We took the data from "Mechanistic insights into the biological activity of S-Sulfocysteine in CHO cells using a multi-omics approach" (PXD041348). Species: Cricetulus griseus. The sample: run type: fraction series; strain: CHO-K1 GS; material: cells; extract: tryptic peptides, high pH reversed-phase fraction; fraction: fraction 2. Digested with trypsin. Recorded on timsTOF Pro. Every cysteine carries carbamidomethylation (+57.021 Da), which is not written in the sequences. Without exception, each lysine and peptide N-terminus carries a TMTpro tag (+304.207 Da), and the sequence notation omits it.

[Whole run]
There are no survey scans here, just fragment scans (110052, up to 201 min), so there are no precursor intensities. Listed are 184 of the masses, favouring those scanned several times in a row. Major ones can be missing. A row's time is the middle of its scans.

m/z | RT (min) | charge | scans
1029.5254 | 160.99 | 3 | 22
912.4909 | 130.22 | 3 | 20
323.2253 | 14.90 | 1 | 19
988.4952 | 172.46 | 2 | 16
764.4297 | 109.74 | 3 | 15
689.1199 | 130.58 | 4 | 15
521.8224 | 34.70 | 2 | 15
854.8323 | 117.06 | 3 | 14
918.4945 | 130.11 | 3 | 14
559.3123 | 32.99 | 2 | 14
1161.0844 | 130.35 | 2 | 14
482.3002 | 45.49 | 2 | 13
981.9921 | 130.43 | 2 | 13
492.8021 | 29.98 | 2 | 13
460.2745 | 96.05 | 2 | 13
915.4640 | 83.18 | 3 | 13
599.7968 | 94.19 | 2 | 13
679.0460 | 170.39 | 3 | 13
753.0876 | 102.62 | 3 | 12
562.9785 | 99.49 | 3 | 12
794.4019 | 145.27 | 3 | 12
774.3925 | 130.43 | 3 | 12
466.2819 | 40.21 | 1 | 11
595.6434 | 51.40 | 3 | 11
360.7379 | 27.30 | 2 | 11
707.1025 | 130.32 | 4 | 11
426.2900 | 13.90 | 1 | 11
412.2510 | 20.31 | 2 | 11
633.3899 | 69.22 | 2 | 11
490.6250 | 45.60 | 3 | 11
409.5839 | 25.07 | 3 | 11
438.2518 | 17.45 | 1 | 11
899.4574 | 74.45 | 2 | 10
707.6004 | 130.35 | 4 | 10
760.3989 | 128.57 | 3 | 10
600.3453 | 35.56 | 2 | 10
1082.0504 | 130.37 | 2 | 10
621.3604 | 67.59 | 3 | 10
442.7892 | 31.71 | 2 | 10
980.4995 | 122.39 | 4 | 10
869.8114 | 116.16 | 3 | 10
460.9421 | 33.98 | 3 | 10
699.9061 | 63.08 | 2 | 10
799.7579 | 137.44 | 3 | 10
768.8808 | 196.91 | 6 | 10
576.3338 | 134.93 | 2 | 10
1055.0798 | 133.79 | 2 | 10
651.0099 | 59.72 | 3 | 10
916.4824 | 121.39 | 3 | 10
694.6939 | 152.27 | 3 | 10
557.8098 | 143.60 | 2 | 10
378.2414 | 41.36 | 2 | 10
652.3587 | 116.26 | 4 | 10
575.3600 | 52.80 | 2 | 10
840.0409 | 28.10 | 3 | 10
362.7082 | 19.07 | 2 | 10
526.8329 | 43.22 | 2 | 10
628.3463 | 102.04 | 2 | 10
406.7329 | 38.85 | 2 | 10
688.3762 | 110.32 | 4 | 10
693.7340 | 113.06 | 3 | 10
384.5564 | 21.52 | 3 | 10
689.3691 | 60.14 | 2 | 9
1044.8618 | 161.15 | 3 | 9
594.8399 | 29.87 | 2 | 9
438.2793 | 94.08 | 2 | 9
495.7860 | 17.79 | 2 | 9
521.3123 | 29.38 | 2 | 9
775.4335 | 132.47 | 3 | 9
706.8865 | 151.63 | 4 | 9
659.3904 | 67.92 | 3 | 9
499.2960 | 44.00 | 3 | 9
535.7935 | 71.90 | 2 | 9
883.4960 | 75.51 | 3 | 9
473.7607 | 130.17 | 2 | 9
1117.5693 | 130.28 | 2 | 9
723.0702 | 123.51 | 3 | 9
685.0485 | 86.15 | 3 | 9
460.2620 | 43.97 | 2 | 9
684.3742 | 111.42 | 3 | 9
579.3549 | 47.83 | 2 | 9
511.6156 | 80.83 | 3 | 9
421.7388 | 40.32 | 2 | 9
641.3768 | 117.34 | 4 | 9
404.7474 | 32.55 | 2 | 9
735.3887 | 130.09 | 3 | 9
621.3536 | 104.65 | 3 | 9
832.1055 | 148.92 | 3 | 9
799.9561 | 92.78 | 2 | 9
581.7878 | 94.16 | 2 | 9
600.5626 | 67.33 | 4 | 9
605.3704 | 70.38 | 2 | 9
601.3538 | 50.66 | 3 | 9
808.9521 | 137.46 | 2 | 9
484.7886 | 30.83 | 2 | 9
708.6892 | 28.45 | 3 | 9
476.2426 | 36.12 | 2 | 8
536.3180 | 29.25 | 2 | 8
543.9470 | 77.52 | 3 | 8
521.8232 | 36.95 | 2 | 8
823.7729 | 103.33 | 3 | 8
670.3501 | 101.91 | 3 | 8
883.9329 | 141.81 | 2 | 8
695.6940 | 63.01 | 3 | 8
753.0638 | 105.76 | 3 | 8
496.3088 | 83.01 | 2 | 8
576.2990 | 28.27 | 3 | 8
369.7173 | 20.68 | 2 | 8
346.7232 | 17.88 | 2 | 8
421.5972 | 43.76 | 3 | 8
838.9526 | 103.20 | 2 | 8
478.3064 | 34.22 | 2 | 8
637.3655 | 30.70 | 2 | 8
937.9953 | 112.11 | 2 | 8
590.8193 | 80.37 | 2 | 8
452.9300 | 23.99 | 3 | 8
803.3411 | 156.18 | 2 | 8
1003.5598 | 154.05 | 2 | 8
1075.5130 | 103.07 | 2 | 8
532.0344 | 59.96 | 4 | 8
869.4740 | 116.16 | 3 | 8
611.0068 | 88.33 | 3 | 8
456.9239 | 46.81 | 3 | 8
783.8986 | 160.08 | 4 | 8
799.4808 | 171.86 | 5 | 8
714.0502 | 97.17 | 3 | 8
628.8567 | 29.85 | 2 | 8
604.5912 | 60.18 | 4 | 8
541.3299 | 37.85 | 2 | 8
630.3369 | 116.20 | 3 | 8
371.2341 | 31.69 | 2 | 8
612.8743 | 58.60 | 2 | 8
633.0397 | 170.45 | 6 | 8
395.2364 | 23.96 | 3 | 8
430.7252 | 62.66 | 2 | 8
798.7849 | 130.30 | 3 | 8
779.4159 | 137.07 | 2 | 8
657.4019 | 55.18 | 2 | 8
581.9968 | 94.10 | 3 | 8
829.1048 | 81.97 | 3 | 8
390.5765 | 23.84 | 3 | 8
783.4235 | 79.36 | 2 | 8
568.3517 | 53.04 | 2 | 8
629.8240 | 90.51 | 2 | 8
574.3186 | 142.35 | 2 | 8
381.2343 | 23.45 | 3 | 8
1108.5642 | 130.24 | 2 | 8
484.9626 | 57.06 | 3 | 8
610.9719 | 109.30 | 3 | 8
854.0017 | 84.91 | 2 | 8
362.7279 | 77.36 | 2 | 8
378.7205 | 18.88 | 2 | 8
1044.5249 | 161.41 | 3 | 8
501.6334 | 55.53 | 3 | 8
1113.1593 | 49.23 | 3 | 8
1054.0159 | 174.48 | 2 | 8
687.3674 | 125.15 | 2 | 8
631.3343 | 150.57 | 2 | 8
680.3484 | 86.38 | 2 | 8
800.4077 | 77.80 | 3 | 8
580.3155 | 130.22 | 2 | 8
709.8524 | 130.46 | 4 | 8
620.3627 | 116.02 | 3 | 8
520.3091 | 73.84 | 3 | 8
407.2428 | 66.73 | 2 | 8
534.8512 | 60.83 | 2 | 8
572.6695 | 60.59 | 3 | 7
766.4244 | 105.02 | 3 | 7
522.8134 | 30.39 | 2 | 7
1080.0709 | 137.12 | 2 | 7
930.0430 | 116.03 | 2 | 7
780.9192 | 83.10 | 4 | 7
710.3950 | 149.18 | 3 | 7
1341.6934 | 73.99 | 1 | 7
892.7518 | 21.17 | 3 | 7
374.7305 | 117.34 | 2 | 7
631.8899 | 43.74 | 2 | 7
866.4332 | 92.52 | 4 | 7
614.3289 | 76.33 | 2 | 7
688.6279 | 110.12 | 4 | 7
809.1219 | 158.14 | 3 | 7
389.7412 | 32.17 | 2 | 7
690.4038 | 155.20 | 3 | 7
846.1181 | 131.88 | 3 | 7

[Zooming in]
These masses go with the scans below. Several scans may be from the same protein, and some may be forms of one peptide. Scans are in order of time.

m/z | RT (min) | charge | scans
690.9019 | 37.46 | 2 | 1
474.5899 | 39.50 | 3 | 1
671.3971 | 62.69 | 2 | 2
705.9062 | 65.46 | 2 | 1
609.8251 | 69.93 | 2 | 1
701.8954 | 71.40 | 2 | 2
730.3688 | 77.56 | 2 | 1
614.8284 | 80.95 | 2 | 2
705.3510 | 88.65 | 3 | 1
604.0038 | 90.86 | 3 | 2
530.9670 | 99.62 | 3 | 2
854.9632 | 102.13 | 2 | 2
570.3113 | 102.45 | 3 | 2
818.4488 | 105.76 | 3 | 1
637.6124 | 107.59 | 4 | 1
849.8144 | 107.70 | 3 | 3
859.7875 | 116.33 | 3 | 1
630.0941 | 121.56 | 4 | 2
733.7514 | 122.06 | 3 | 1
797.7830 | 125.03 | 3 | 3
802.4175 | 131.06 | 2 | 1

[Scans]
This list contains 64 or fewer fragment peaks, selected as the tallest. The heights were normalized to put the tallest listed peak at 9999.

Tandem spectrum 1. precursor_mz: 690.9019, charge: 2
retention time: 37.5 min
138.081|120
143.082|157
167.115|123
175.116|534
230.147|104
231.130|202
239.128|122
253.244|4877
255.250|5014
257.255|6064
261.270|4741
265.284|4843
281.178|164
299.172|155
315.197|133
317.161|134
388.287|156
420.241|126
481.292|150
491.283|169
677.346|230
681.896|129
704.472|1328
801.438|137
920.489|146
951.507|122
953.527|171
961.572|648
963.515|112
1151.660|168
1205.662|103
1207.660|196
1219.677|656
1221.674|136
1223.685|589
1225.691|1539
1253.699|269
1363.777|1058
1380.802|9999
Plausible peptides:
1) DAADKPR - 90%
Protein: Chromobox protein-like 3 (I79_004410, G3H2J7)
Fragment annotation:
175.116	y1
420.241	b1
481.292	y6(2+)
491.283	b2
677.346	b4
681.896	precursor-H2O(2+)
704.472	y3
961.572	y6
1380.802	precursor

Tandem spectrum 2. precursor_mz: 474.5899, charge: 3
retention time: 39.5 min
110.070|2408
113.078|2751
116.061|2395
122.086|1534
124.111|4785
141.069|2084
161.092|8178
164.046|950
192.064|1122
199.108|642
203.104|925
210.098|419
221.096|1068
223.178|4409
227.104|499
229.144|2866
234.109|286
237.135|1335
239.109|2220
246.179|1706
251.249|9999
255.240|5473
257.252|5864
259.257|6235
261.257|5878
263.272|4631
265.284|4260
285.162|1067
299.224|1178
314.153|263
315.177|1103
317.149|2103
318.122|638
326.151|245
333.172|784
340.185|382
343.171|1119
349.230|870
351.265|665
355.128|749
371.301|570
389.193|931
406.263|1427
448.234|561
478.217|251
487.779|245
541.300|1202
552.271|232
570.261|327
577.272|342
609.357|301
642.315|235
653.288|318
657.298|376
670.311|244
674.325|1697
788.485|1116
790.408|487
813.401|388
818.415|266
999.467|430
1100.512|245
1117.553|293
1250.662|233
Plausible peptides:
1) TGERPELCR - 75%
2) other - 25%
Protein: 1-phosphatidylinositol 4,5-bisphosphate phosphodiesterase gamma (Plcg1, A0A9J7K9A8), if the peptide is right
Fragment annotation:
318.122	y2-NH3
406.263	b1
448.234	y3
577.272	y4
657.298	y5-NH3
674.325	y5
813.401	y6-NH3
999.467	y8-NH3

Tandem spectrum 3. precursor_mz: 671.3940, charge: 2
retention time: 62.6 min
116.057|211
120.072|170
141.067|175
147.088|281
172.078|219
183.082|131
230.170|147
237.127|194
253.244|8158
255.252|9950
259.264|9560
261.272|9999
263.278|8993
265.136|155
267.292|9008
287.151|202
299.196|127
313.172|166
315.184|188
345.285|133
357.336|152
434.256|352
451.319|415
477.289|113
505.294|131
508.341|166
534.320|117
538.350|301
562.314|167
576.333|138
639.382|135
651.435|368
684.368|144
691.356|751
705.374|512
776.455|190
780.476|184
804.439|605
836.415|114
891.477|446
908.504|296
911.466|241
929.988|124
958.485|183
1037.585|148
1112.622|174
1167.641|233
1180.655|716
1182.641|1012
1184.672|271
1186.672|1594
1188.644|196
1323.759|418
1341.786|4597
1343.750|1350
Plausible peptides: not identified

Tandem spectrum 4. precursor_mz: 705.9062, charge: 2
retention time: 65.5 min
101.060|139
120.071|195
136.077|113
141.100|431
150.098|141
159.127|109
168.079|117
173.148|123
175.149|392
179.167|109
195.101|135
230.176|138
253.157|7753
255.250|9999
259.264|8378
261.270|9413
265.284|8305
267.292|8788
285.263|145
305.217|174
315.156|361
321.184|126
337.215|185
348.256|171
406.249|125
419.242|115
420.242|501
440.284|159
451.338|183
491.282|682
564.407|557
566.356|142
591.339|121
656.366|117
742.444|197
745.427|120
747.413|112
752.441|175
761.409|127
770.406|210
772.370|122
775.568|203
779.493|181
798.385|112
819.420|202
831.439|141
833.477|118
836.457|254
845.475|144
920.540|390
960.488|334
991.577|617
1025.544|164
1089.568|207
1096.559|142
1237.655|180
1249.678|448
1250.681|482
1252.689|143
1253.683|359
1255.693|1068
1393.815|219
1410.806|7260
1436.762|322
Plausible peptides:
1) DPDSQIK - 35%
2) other - 65%
Protein: Treacle protein (I79_013664, G3HS38), if the peptide is right
Fragment annotation:
305.217	cleaved tag
420.242	b1
564.407	y2
779.493	y4
960.488	b6
991.577	y6
1410.806	precursor

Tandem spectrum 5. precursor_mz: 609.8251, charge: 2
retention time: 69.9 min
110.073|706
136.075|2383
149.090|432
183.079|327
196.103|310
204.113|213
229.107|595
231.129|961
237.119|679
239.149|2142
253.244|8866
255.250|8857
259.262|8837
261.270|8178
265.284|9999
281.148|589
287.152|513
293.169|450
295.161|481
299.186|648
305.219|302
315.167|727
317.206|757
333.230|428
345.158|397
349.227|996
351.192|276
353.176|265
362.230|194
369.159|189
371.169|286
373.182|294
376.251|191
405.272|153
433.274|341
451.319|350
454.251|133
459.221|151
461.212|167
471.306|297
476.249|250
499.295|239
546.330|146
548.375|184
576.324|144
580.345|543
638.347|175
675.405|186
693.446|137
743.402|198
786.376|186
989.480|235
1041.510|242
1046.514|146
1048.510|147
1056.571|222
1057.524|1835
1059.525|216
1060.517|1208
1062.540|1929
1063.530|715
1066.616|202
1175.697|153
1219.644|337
Plausible peptides:
1) QFYSVDR - 75%
2) other - 25%
Protein: 1-phosphatidylinositol 4,5-bisphosphate phosphodiesterase gamma (Plcg1, A0A9J7K9A8), if the peptide is right
Fragment annotation:
136.075	imm. Y
405.272	a1
433.274	b1
459.221	y4-NH3
476.249	y4
580.345	b2
743.402	b3
786.376	y6

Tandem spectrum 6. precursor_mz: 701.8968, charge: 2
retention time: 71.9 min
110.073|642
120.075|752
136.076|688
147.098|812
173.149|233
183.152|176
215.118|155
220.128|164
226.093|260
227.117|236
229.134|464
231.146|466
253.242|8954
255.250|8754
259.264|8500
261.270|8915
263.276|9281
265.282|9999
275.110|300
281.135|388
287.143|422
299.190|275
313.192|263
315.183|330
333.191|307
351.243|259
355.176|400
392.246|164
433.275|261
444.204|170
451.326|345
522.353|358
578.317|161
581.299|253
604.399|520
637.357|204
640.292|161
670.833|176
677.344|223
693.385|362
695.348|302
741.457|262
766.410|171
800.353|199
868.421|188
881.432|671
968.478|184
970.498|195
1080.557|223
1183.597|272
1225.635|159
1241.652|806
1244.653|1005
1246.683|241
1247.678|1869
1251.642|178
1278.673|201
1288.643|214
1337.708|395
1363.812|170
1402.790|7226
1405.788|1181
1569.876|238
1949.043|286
Plausible peptides:
1) QDFADAK - 90%
Protein: MORC family CW-type zinc finger protein 2B-like protein (H671_1g2944, A0A061IPB8)
Fragment annotation:
433.275	b1
451.326	y1
522.353	y2
693.385	precursor-NH3(2+)
766.410	b4
881.432	b5
970.498	y6
1402.790	precursor

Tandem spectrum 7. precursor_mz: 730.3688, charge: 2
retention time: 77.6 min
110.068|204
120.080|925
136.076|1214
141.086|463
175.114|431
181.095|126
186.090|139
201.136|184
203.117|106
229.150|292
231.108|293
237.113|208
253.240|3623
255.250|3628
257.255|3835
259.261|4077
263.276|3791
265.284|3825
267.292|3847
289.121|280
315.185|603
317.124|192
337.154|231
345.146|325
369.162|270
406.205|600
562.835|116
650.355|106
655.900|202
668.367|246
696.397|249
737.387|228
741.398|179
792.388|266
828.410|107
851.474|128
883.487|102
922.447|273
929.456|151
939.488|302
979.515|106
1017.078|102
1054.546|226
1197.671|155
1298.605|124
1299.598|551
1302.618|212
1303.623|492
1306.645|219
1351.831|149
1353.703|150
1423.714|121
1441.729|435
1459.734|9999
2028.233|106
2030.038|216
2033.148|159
Plausible peptides:
1) SFELTGDGSSR - 60%
2) other - 40%
Protein: Coiled-coil domain containing 92 (Ccdc92, G3HX49), if the peptide is right
Fragment annotation:
120.080	imm. F
406.205	y4
650.355	b3-H2O
668.367	b3
792.388	y8
1054.546	b7
1459.734	precursor

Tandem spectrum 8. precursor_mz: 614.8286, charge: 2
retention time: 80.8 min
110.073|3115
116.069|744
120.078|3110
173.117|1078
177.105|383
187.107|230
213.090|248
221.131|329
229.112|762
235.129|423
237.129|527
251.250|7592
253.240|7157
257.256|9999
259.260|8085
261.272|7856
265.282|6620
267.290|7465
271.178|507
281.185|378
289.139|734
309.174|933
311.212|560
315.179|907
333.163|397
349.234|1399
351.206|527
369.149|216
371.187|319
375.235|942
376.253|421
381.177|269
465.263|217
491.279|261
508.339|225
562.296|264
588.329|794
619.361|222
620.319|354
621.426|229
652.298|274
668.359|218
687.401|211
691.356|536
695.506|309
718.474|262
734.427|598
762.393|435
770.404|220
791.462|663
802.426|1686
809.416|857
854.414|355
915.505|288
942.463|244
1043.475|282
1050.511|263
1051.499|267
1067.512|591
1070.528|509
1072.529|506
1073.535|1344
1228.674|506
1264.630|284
Plausible peptides:
1) DTFADSLR - 90%
Protein: N-acetylglucosamine-1-phosphotransferase subunits alpha/beta (Gnptab, A0A8C2MUK7)
Fragment annotation:
120.078	imm. F
271.178	y2-NH3
375.235	y3
668.359	b3
809.416	y7
854.414	b5
Probable second peptide in the scan: ADEAALDHPGLK, 3+, precursor 615.69. Ions: b2 491.279, b3 620.319, y3 621.426, b4 691.356, y4 718.474, b5 762.393

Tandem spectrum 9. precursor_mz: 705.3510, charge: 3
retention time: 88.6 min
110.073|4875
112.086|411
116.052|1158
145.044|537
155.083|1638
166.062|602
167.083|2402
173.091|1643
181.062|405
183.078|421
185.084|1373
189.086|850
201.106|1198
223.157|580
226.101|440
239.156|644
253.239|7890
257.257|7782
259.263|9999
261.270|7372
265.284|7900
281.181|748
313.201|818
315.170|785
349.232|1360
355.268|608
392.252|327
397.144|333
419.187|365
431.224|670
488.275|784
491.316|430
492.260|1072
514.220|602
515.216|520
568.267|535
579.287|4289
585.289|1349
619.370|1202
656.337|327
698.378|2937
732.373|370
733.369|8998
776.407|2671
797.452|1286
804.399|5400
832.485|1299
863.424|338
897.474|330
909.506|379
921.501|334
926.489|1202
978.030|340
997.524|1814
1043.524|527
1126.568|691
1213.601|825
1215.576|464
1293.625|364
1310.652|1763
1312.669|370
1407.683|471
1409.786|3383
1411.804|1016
Plausible peptides:
1) GCGPGAPSEAEVLHLCR - 99%
Protein: 1-phosphatidylinositol 4,5-bisphosphate phosphodiesterase gamma (Plcg1, A0A9J7K9A8)
Fragment annotation:
110.073	imm. H
112.086	imm. R-NH3
568.267	y4-NH3
579.287	b3
585.289	y4
698.378	y5
733.369	b5
776.407	a6
797.452	y6
804.399	b6
926.489	y7
997.524	y8
1126.568	y9
1213.601	y10
1293.625	y11-NH3
1310.652	y11

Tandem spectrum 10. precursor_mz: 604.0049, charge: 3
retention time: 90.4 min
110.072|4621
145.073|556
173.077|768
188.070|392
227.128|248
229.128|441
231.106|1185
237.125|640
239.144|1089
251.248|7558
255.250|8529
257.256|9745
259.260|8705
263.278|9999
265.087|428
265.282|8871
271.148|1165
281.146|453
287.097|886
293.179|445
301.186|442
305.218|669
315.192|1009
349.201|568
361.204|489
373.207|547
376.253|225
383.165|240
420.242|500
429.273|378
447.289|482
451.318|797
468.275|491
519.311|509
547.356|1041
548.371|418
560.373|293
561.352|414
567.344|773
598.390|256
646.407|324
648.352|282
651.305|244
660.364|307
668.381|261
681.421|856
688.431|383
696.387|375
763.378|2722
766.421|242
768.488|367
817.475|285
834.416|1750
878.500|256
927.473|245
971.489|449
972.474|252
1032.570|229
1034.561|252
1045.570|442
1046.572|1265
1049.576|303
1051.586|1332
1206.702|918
Plausible peptides:
1) DVEDAHAGLFK - 90%
Protein: N-acetylglucosamine-1-phosphotransferase subunits alpha/beta (Gnptab, A0A8C2MUK7)
Fragment annotation:
110.072	imm. H
420.242	b1
451.318	y1
519.311	b2
598.390	y2
648.352	b3
763.378	b4
768.488	y4
834.416	b5
971.489	b6

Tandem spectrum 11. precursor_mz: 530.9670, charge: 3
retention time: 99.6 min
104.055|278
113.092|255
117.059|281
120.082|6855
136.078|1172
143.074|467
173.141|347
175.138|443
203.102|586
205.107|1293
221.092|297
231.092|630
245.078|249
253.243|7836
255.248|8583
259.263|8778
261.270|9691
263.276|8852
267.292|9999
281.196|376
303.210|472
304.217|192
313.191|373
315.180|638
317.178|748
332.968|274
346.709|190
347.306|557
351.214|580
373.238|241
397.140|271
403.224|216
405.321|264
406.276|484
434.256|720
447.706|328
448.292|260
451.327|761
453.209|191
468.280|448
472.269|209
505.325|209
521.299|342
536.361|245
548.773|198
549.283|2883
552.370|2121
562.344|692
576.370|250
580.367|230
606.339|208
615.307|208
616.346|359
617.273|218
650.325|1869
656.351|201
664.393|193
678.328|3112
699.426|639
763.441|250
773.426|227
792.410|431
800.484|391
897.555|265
Plausible peptides:
1) EDELTFTK - 99%
Protein: 1-phosphatidylinositol 4,5-bisphosphate phosphodiesterase gamma (Plcg1, A0A9J7K9A8)
Fragment annotation:
120.082	imm. F
434.256	b1
451.327	y1
521.299	a2
549.283	b2
552.370	y2
650.325	a3
678.328	b3
699.426	y3
800.484	y4

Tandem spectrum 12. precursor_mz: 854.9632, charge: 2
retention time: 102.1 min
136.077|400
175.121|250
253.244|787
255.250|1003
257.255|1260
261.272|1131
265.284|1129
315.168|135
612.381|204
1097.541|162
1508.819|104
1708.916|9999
Plausible peptides:
1) GIEGAYSDNPIIR - 60%
2) other - 40%
Protein: N-acetylglucosamine-1-phosphotransferase subunits alpha/beta (Gnptab, A0A8C2MUK7), if the peptide is right
Fragment annotation:
136.077	imm. Y
175.121	y1
612.381	y5
1097.541	b8
1708.916	precursor

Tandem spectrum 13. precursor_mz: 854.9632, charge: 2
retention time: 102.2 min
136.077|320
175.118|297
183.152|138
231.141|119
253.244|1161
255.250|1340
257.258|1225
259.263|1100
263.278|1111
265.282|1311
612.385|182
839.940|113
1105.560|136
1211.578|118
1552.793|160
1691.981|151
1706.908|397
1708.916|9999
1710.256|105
Plausible peptides:
1) GIEGAYSDNPIIR - 90%
Protein: N-acetylglucosamine-1-phosphotransferase subunits alpha/beta (Gnptab, A0A8C2MUK7)
Fragment annotation:
136.077	imm. Y
175.118	y1
612.385	y5
1105.560	y10
1211.578	b9
1708.916	precursor

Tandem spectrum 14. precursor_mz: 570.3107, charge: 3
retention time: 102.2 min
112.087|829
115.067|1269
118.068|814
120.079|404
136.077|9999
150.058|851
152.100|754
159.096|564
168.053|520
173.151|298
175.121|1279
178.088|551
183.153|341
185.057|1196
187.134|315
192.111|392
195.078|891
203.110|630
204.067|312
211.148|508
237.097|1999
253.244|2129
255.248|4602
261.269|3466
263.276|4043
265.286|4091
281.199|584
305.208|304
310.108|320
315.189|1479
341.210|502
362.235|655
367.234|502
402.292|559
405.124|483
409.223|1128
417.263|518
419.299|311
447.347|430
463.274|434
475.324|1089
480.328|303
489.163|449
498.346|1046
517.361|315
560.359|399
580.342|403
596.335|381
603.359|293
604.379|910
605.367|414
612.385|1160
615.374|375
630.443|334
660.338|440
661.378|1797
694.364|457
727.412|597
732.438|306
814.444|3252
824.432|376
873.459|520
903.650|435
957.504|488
Plausible peptides:
1) GIEGAYSDNPIIR - 99%
Protein: N-acetylglucosamine-1-phosphotransferase subunits alpha/beta (Gnptab, A0A8C2MUK7)
Fragment annotation:
112.087	imm. R-NH3
136.077	imm. Y
175.121	y1
362.235	b1
475.324	b2
480.328	y4-H2O
498.346	y4
612.385	y5
661.378	b4
727.412	y6
814.444	y7

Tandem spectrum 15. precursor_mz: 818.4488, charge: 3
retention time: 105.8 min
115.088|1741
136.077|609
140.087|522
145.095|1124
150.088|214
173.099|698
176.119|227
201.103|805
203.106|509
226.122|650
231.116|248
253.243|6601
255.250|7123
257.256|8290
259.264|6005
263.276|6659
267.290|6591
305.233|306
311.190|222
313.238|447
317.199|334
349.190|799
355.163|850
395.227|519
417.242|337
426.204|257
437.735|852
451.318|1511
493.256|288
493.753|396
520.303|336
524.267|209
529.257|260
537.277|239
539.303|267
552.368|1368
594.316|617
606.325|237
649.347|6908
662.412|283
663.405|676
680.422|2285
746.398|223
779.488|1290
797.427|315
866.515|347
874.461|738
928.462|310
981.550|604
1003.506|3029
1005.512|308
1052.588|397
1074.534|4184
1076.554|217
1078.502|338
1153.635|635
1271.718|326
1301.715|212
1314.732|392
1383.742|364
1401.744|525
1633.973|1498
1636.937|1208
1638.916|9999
Plausible peptides:
1) SQEPQEALLTADSVQTK - 99%
Protein: Zinc finger protein 217 (Znf217, G3ICV2)
Fragment annotation:
355.163	int. QEP
451.318	y1
520.303	b2
552.368	y2
649.347	b3
662.412	y3-H2O
663.405	y3-NH3
680.422	y3
746.398	b4
779.488	y4
866.515	y5
874.461	b5
981.550	y6
1003.506	b6
1052.588	y7
1074.534	b7
1153.635	y8
1383.742	b10-H2O
1401.744	b10

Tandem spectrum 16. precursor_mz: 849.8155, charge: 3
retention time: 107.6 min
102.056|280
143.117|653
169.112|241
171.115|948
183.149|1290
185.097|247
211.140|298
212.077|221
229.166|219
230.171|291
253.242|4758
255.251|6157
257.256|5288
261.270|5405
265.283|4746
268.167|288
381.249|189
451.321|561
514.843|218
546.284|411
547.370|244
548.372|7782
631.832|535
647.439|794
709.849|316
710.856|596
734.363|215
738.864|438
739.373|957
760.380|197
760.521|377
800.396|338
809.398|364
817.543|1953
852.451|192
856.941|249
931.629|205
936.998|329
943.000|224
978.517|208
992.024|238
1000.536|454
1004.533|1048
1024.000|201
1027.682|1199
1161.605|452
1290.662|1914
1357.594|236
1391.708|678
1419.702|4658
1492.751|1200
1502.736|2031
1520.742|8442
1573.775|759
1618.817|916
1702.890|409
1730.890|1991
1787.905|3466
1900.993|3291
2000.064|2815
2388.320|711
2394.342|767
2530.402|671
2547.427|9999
Plausible peptides:
1) RLEGEDSAQETPIGLVPK - 99%
Protein: Phosphoenolpyruvate carboxykinase [GTP], mitochondrial (A0A8C2QNK4)
Fragment annotation:
102.056	imm. E
268.167	int. PIG
381.249	int. PIGL
451.321	y1
546.284	b7(2+)
548.372	y2
647.439	y3
760.521	y4
800.396	b12-H2O(2+)
809.398	b12(2+)
817.543	y5
856.941	b13-H2O(2+)
978.517	y16-H2O(2+)
992.024	b16-NH3(2+)
1000.536	b16(2+)
1004.533	b6
1027.682	y7
1290.662	b9
1391.708	a10
1419.702	b10
1492.751	a11
1502.736	b11-H2O
1520.742	b11
1702.890	a13
1730.890	b13
1787.905	b14
1900.993	b15
2000.064	b16
2547.427	precursor

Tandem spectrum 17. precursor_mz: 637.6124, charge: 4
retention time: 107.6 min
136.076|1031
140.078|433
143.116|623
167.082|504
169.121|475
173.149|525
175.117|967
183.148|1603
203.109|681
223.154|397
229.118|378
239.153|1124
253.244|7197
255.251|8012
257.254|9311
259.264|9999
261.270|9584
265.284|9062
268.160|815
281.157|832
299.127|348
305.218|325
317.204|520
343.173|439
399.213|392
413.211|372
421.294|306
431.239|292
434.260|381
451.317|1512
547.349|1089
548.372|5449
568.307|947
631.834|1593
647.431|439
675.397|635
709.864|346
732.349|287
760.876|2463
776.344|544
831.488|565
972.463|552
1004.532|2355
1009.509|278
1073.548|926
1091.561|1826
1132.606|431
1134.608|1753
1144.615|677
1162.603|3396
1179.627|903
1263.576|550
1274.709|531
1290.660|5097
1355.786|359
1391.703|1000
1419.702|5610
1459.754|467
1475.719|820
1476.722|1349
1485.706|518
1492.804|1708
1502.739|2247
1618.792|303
The same neutral mass as scan 16, in a different charge state and at about the same time. The peaks in common include scan 16's b6, b9, b10, y1 and y2.
Plausible peptides:
1) RLEGEDSAQETPIGLVPK - 99%
Protein: Phosphoenolpyruvate carboxykinase [GTP], mitochondrial (A0A8C2QNK4)
Fragment annotation:
451.317	y1
548.372	y2
760.876	b11(2+)
1004.532	b6
1073.548	b7-H2O
1091.561	b7
1134.608	a8
1162.603	b8
1290.660	b9
1391.703	a10
1419.702	b10
1502.739	b11-H2O

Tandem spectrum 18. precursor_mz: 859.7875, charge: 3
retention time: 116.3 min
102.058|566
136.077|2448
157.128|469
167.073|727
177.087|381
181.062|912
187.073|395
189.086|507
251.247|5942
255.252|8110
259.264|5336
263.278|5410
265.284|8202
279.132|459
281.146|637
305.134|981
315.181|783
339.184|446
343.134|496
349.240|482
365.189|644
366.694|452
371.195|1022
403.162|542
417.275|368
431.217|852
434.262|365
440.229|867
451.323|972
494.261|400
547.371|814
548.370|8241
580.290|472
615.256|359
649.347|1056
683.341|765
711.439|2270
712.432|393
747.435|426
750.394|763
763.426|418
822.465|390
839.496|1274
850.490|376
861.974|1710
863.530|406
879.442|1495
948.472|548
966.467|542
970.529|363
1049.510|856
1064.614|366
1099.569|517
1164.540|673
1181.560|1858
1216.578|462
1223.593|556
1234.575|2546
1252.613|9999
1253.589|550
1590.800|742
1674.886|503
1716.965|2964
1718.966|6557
Plausible peptides:
1) ESQTESTNAILEMQYPK - 99%
Protein: [histone H3]-dimethyl-L-lysine(36) demethylase (Kdm2a, A0A8C2QNV8)
Fragment annotation:
136.077	imm. Y
434.262	b1
451.323	y1
548.370	y2
649.347	b3
711.439	y3
750.394	b4
822.465	y4-NH3
839.496	y4
879.442	b5
948.472	b6-H2O
966.467	b6
970.529	y5
1049.510	b7-H2O
1099.569	y6
1164.540	b8-NH3
1181.560	b8
1234.575	b9-H2O
1252.613	b9
1590.800	b12-NH3

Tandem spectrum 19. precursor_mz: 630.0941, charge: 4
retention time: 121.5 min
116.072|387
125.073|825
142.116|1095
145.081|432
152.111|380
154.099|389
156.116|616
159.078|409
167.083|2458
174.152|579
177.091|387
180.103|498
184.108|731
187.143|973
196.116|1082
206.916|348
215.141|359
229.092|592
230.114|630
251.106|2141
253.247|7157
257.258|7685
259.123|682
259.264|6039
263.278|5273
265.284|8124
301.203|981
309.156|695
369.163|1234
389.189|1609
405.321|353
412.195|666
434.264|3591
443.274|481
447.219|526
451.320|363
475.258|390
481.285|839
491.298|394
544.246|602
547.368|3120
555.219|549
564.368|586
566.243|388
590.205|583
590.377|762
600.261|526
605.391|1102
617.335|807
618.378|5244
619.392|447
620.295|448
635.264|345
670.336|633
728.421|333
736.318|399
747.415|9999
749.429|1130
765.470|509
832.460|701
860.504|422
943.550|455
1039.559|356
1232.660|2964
Plausible peptides:
1) ELAEITLDPPPNCSAGPK - 90%
Protein: E2 ubiquitin-conjugating enzyme (Ube2e2, A0A9J7J7B6)
Fragment annotation:
309.156	int. PPN
434.264	b1
451.320	y1
566.243	int. PPPNC
590.377	a3
605.391	y3
618.378	b3
747.415	b4
860.504	b5
943.550	b6-H2O

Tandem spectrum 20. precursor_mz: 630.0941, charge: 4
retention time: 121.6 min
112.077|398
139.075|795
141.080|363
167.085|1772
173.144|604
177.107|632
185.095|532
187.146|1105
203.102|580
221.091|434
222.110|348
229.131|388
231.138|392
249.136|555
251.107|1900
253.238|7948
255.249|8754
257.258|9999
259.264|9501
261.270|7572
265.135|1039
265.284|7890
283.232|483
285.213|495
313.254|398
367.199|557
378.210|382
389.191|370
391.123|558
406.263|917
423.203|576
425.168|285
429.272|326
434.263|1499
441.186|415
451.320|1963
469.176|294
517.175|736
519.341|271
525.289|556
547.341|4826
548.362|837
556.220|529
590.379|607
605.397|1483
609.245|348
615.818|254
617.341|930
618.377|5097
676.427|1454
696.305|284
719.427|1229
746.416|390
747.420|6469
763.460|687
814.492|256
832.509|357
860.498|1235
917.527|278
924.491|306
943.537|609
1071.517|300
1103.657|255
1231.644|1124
Same precursor as scan 19 and at about the same time. The peaks in common include that scan's b1, b3, b4, b5, y1 and y3.
Plausible peptides:
1) ELAEITLDPPPNCSAGPK - 99%
Protein: E2 ubiquitin-conjugating enzyme (Ube2e2, A0A9J7J7B6)
Fragment annotation:
406.263	a1
434.263	b1
451.320	y1
519.341	a2
547.341	b2
548.362	y2
556.220	int. PPNCS
590.379	a3
605.397	y3
618.377	b3
676.427	y4
719.427	a4
747.420	b4
763.460	y5
832.509	a5
860.498	b5
943.537	b6-H2O
1231.644	y9

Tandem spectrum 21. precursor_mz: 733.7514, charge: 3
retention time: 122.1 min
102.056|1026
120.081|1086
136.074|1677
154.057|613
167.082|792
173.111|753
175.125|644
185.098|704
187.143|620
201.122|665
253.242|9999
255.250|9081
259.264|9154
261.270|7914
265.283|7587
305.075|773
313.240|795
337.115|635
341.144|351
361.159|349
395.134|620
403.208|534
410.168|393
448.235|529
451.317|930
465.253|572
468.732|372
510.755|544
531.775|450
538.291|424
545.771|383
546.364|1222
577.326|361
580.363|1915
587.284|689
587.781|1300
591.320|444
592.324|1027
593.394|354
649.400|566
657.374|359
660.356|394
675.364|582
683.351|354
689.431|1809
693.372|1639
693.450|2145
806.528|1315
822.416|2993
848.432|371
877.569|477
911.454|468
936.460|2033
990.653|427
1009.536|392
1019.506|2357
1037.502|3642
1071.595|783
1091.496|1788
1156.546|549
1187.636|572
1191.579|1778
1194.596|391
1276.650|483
Plausible peptides:
1) GTETENTATLALLEK - 99%
Protein: Phosphoenolpyruvate carboxykinase [GTP], mitochondrial (A0A8C2QNK4)
Fragment annotation:
102.056	imm. E
451.317	y1
546.364	y7(2+)
580.363	y2
592.324	b3
675.364	b4-H2O
689.431	y10(2+)
693.372	b4
693.450	y3
806.528	y4
822.416	b5
877.569	y5
936.460	b6
990.653	y6
1019.506	b7-H2O
1037.502	b7
1091.496	b8-NH3
1191.579	b9-H2O

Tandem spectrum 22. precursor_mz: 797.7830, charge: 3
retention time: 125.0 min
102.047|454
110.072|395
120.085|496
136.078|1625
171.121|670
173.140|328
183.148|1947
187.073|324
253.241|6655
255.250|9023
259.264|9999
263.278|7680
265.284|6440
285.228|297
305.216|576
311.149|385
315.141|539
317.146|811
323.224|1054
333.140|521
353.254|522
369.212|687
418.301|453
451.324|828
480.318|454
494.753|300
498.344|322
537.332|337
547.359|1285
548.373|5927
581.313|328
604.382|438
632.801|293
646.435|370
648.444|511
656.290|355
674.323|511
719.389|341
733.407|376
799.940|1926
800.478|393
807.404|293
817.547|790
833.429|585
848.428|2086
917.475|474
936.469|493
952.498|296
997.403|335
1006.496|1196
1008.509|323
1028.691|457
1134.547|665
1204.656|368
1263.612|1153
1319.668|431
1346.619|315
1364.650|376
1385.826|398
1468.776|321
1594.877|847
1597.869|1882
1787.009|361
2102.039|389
Relative to scan 17, this peptide measures about 156.09 Da lighter. The peaks in common include that scan's y1 and y2. Shifted by that mass: that scan's b6 to 848.428 (b5 here), b8 to 1006.496 (b7 here), b9 to 1134.547 (b8 here), b10 to 1263.612 (b9 here).
Plausible peptides:
1) LEGEDSAQETPIGLVPK - 99%
Protein: Phosphoenolpyruvate carboxykinase [GTP], mitochondrial (A0A8C2QNK4)
Fragment annotation:
305.216	cleaved tag
418.301	b1
451.324	y1
548.373	y2
733.407	b4
817.547	y5
848.428	b5
1006.496	b7
1134.547	b8
1263.612	b9
1346.619	b10-H2O
1364.650	b10
1385.826	y10

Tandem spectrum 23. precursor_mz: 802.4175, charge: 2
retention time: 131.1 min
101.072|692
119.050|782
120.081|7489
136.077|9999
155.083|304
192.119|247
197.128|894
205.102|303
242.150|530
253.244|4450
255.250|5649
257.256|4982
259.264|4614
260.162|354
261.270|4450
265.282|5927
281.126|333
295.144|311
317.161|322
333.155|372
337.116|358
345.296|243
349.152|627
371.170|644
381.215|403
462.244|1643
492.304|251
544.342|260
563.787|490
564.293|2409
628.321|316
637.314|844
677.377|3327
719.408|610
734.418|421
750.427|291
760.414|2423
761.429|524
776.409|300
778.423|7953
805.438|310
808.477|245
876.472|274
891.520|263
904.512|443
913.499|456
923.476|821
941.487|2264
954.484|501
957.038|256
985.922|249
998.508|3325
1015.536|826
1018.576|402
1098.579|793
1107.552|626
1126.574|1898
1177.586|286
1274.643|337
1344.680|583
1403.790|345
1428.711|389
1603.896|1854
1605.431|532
Plausible peptides:
1) SGDITYGQFAQL - 99%
Protein: 1-phosphatidylinositol 4,5-bisphosphate phosphodiesterase gamma (Plcg1, A0A9J7K9A8)
Fragment annotation:
101.072	imm. Q
120.081	imm. F
136.077	imm. Y
242.150	y2-H2O
260.162	y2
333.155	int. GQF
349.152	int. YGQ
564.293	b3
677.377	b4
750.427	a5
760.414	b5-H2O
778.423	b5
923.476	b6-H2O
941.487	b6
998.508	b7
1098.579	a8
1126.574	b8
1344.680	b10

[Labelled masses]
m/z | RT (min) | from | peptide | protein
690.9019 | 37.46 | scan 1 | DAADKPR | Chromobox protein-like 3 (G3H2J7)
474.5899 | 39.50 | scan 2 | TGERPELCR (uncertain) | Plcg1, if the peptide is right
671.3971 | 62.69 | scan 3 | unlabelled | -
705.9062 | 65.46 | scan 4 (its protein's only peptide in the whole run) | DPDSQIK (only a guess) | Treacle protein (G3HS38), if the peptide is right (rests on one peptide)
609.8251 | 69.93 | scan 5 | QFYSVDR (uncertain) | Plcg1, if the peptide is right
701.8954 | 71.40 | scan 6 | QDFADAK | MORC family CW-type zinc finger protein 2B-like protein (A0A061IPB8)
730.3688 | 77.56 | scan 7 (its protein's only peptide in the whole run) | SFELTGDGSSR (uncertain) | Ccdc92, if the peptide is right (rests on one peptide)
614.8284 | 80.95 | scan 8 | DTFADSLR | Gnptab
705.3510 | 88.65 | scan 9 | GCGPGAPSEAEVLHLCR | Plcg1
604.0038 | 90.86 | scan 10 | DVEDAHAGLFK | Gnptab
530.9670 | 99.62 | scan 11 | EDELTFTK | Plcg1
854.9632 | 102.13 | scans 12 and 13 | GIEGAYSDNPIIR | Gnptab
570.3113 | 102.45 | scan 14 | GIEGAYSDNPIIR | Gnptab
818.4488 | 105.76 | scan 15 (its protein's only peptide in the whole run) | SQEPQEALLTADSVQTK | Znf217 (rests on one peptide)
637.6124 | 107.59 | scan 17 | RLEGEDSAQETPIGLVPK | Phosphoenolpyruvate carboxykinase [GTP], mitochondrial (A0A8C2QNK4)
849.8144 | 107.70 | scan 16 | RLEGEDSAQETPIGLVPK | Phosphoenolpyruvate carboxykinase [GTP], mitochondrial (A0A8C2QNK4)
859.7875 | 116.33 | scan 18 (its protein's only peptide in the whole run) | ESQTESTNAILEMQYPK | Kdm2a (rests on one peptide)
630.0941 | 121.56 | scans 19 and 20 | ELAEITLDPPPNCSAGPK | Ube2e2
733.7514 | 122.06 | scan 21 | GTETENTATLALLEK | Phosphoenolpyruvate carboxykinase [GTP], mitochondrial (A0A8C2QNK4)
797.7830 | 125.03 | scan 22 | LEGEDSAQETPIGLVPK | Phosphoenolpyruvate carboxykinase [GTP], mitochondrial (A0A8C2QNK4)
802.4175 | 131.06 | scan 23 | SGDITYGQFAQL | Plcg1

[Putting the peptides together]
- Scans 8, 10, 13 and 14: 3 peptides of N-acetylglucosamine-1-phosphotransferase subunits alpha/beta (Gnptab, A0A8C2MUK7). These scans cover residues 190-200, 575-587 and 910-917 of its 1237 residues. Scan 12 may belong here too.
- Scans 9, 11 and 23: 3 peptides of 1-phosphatidylinositol 4,5-bisphosphate phosphodiesterase gamma (Plcg1, A0A9J7K9A8). These scans cover residues 11-27, 205-216 and 808-815 of its 1320 residues. Scans 2 and 5 may belong here too.
- Scans 16, 17, 21 and 22: 3 peptides of Phosphoenolpyruvate carboxykinase [GTP], mitochondrial (A0A8C2QNK4). These scans cover residues 92-106 and 588-605 of its 667 residues.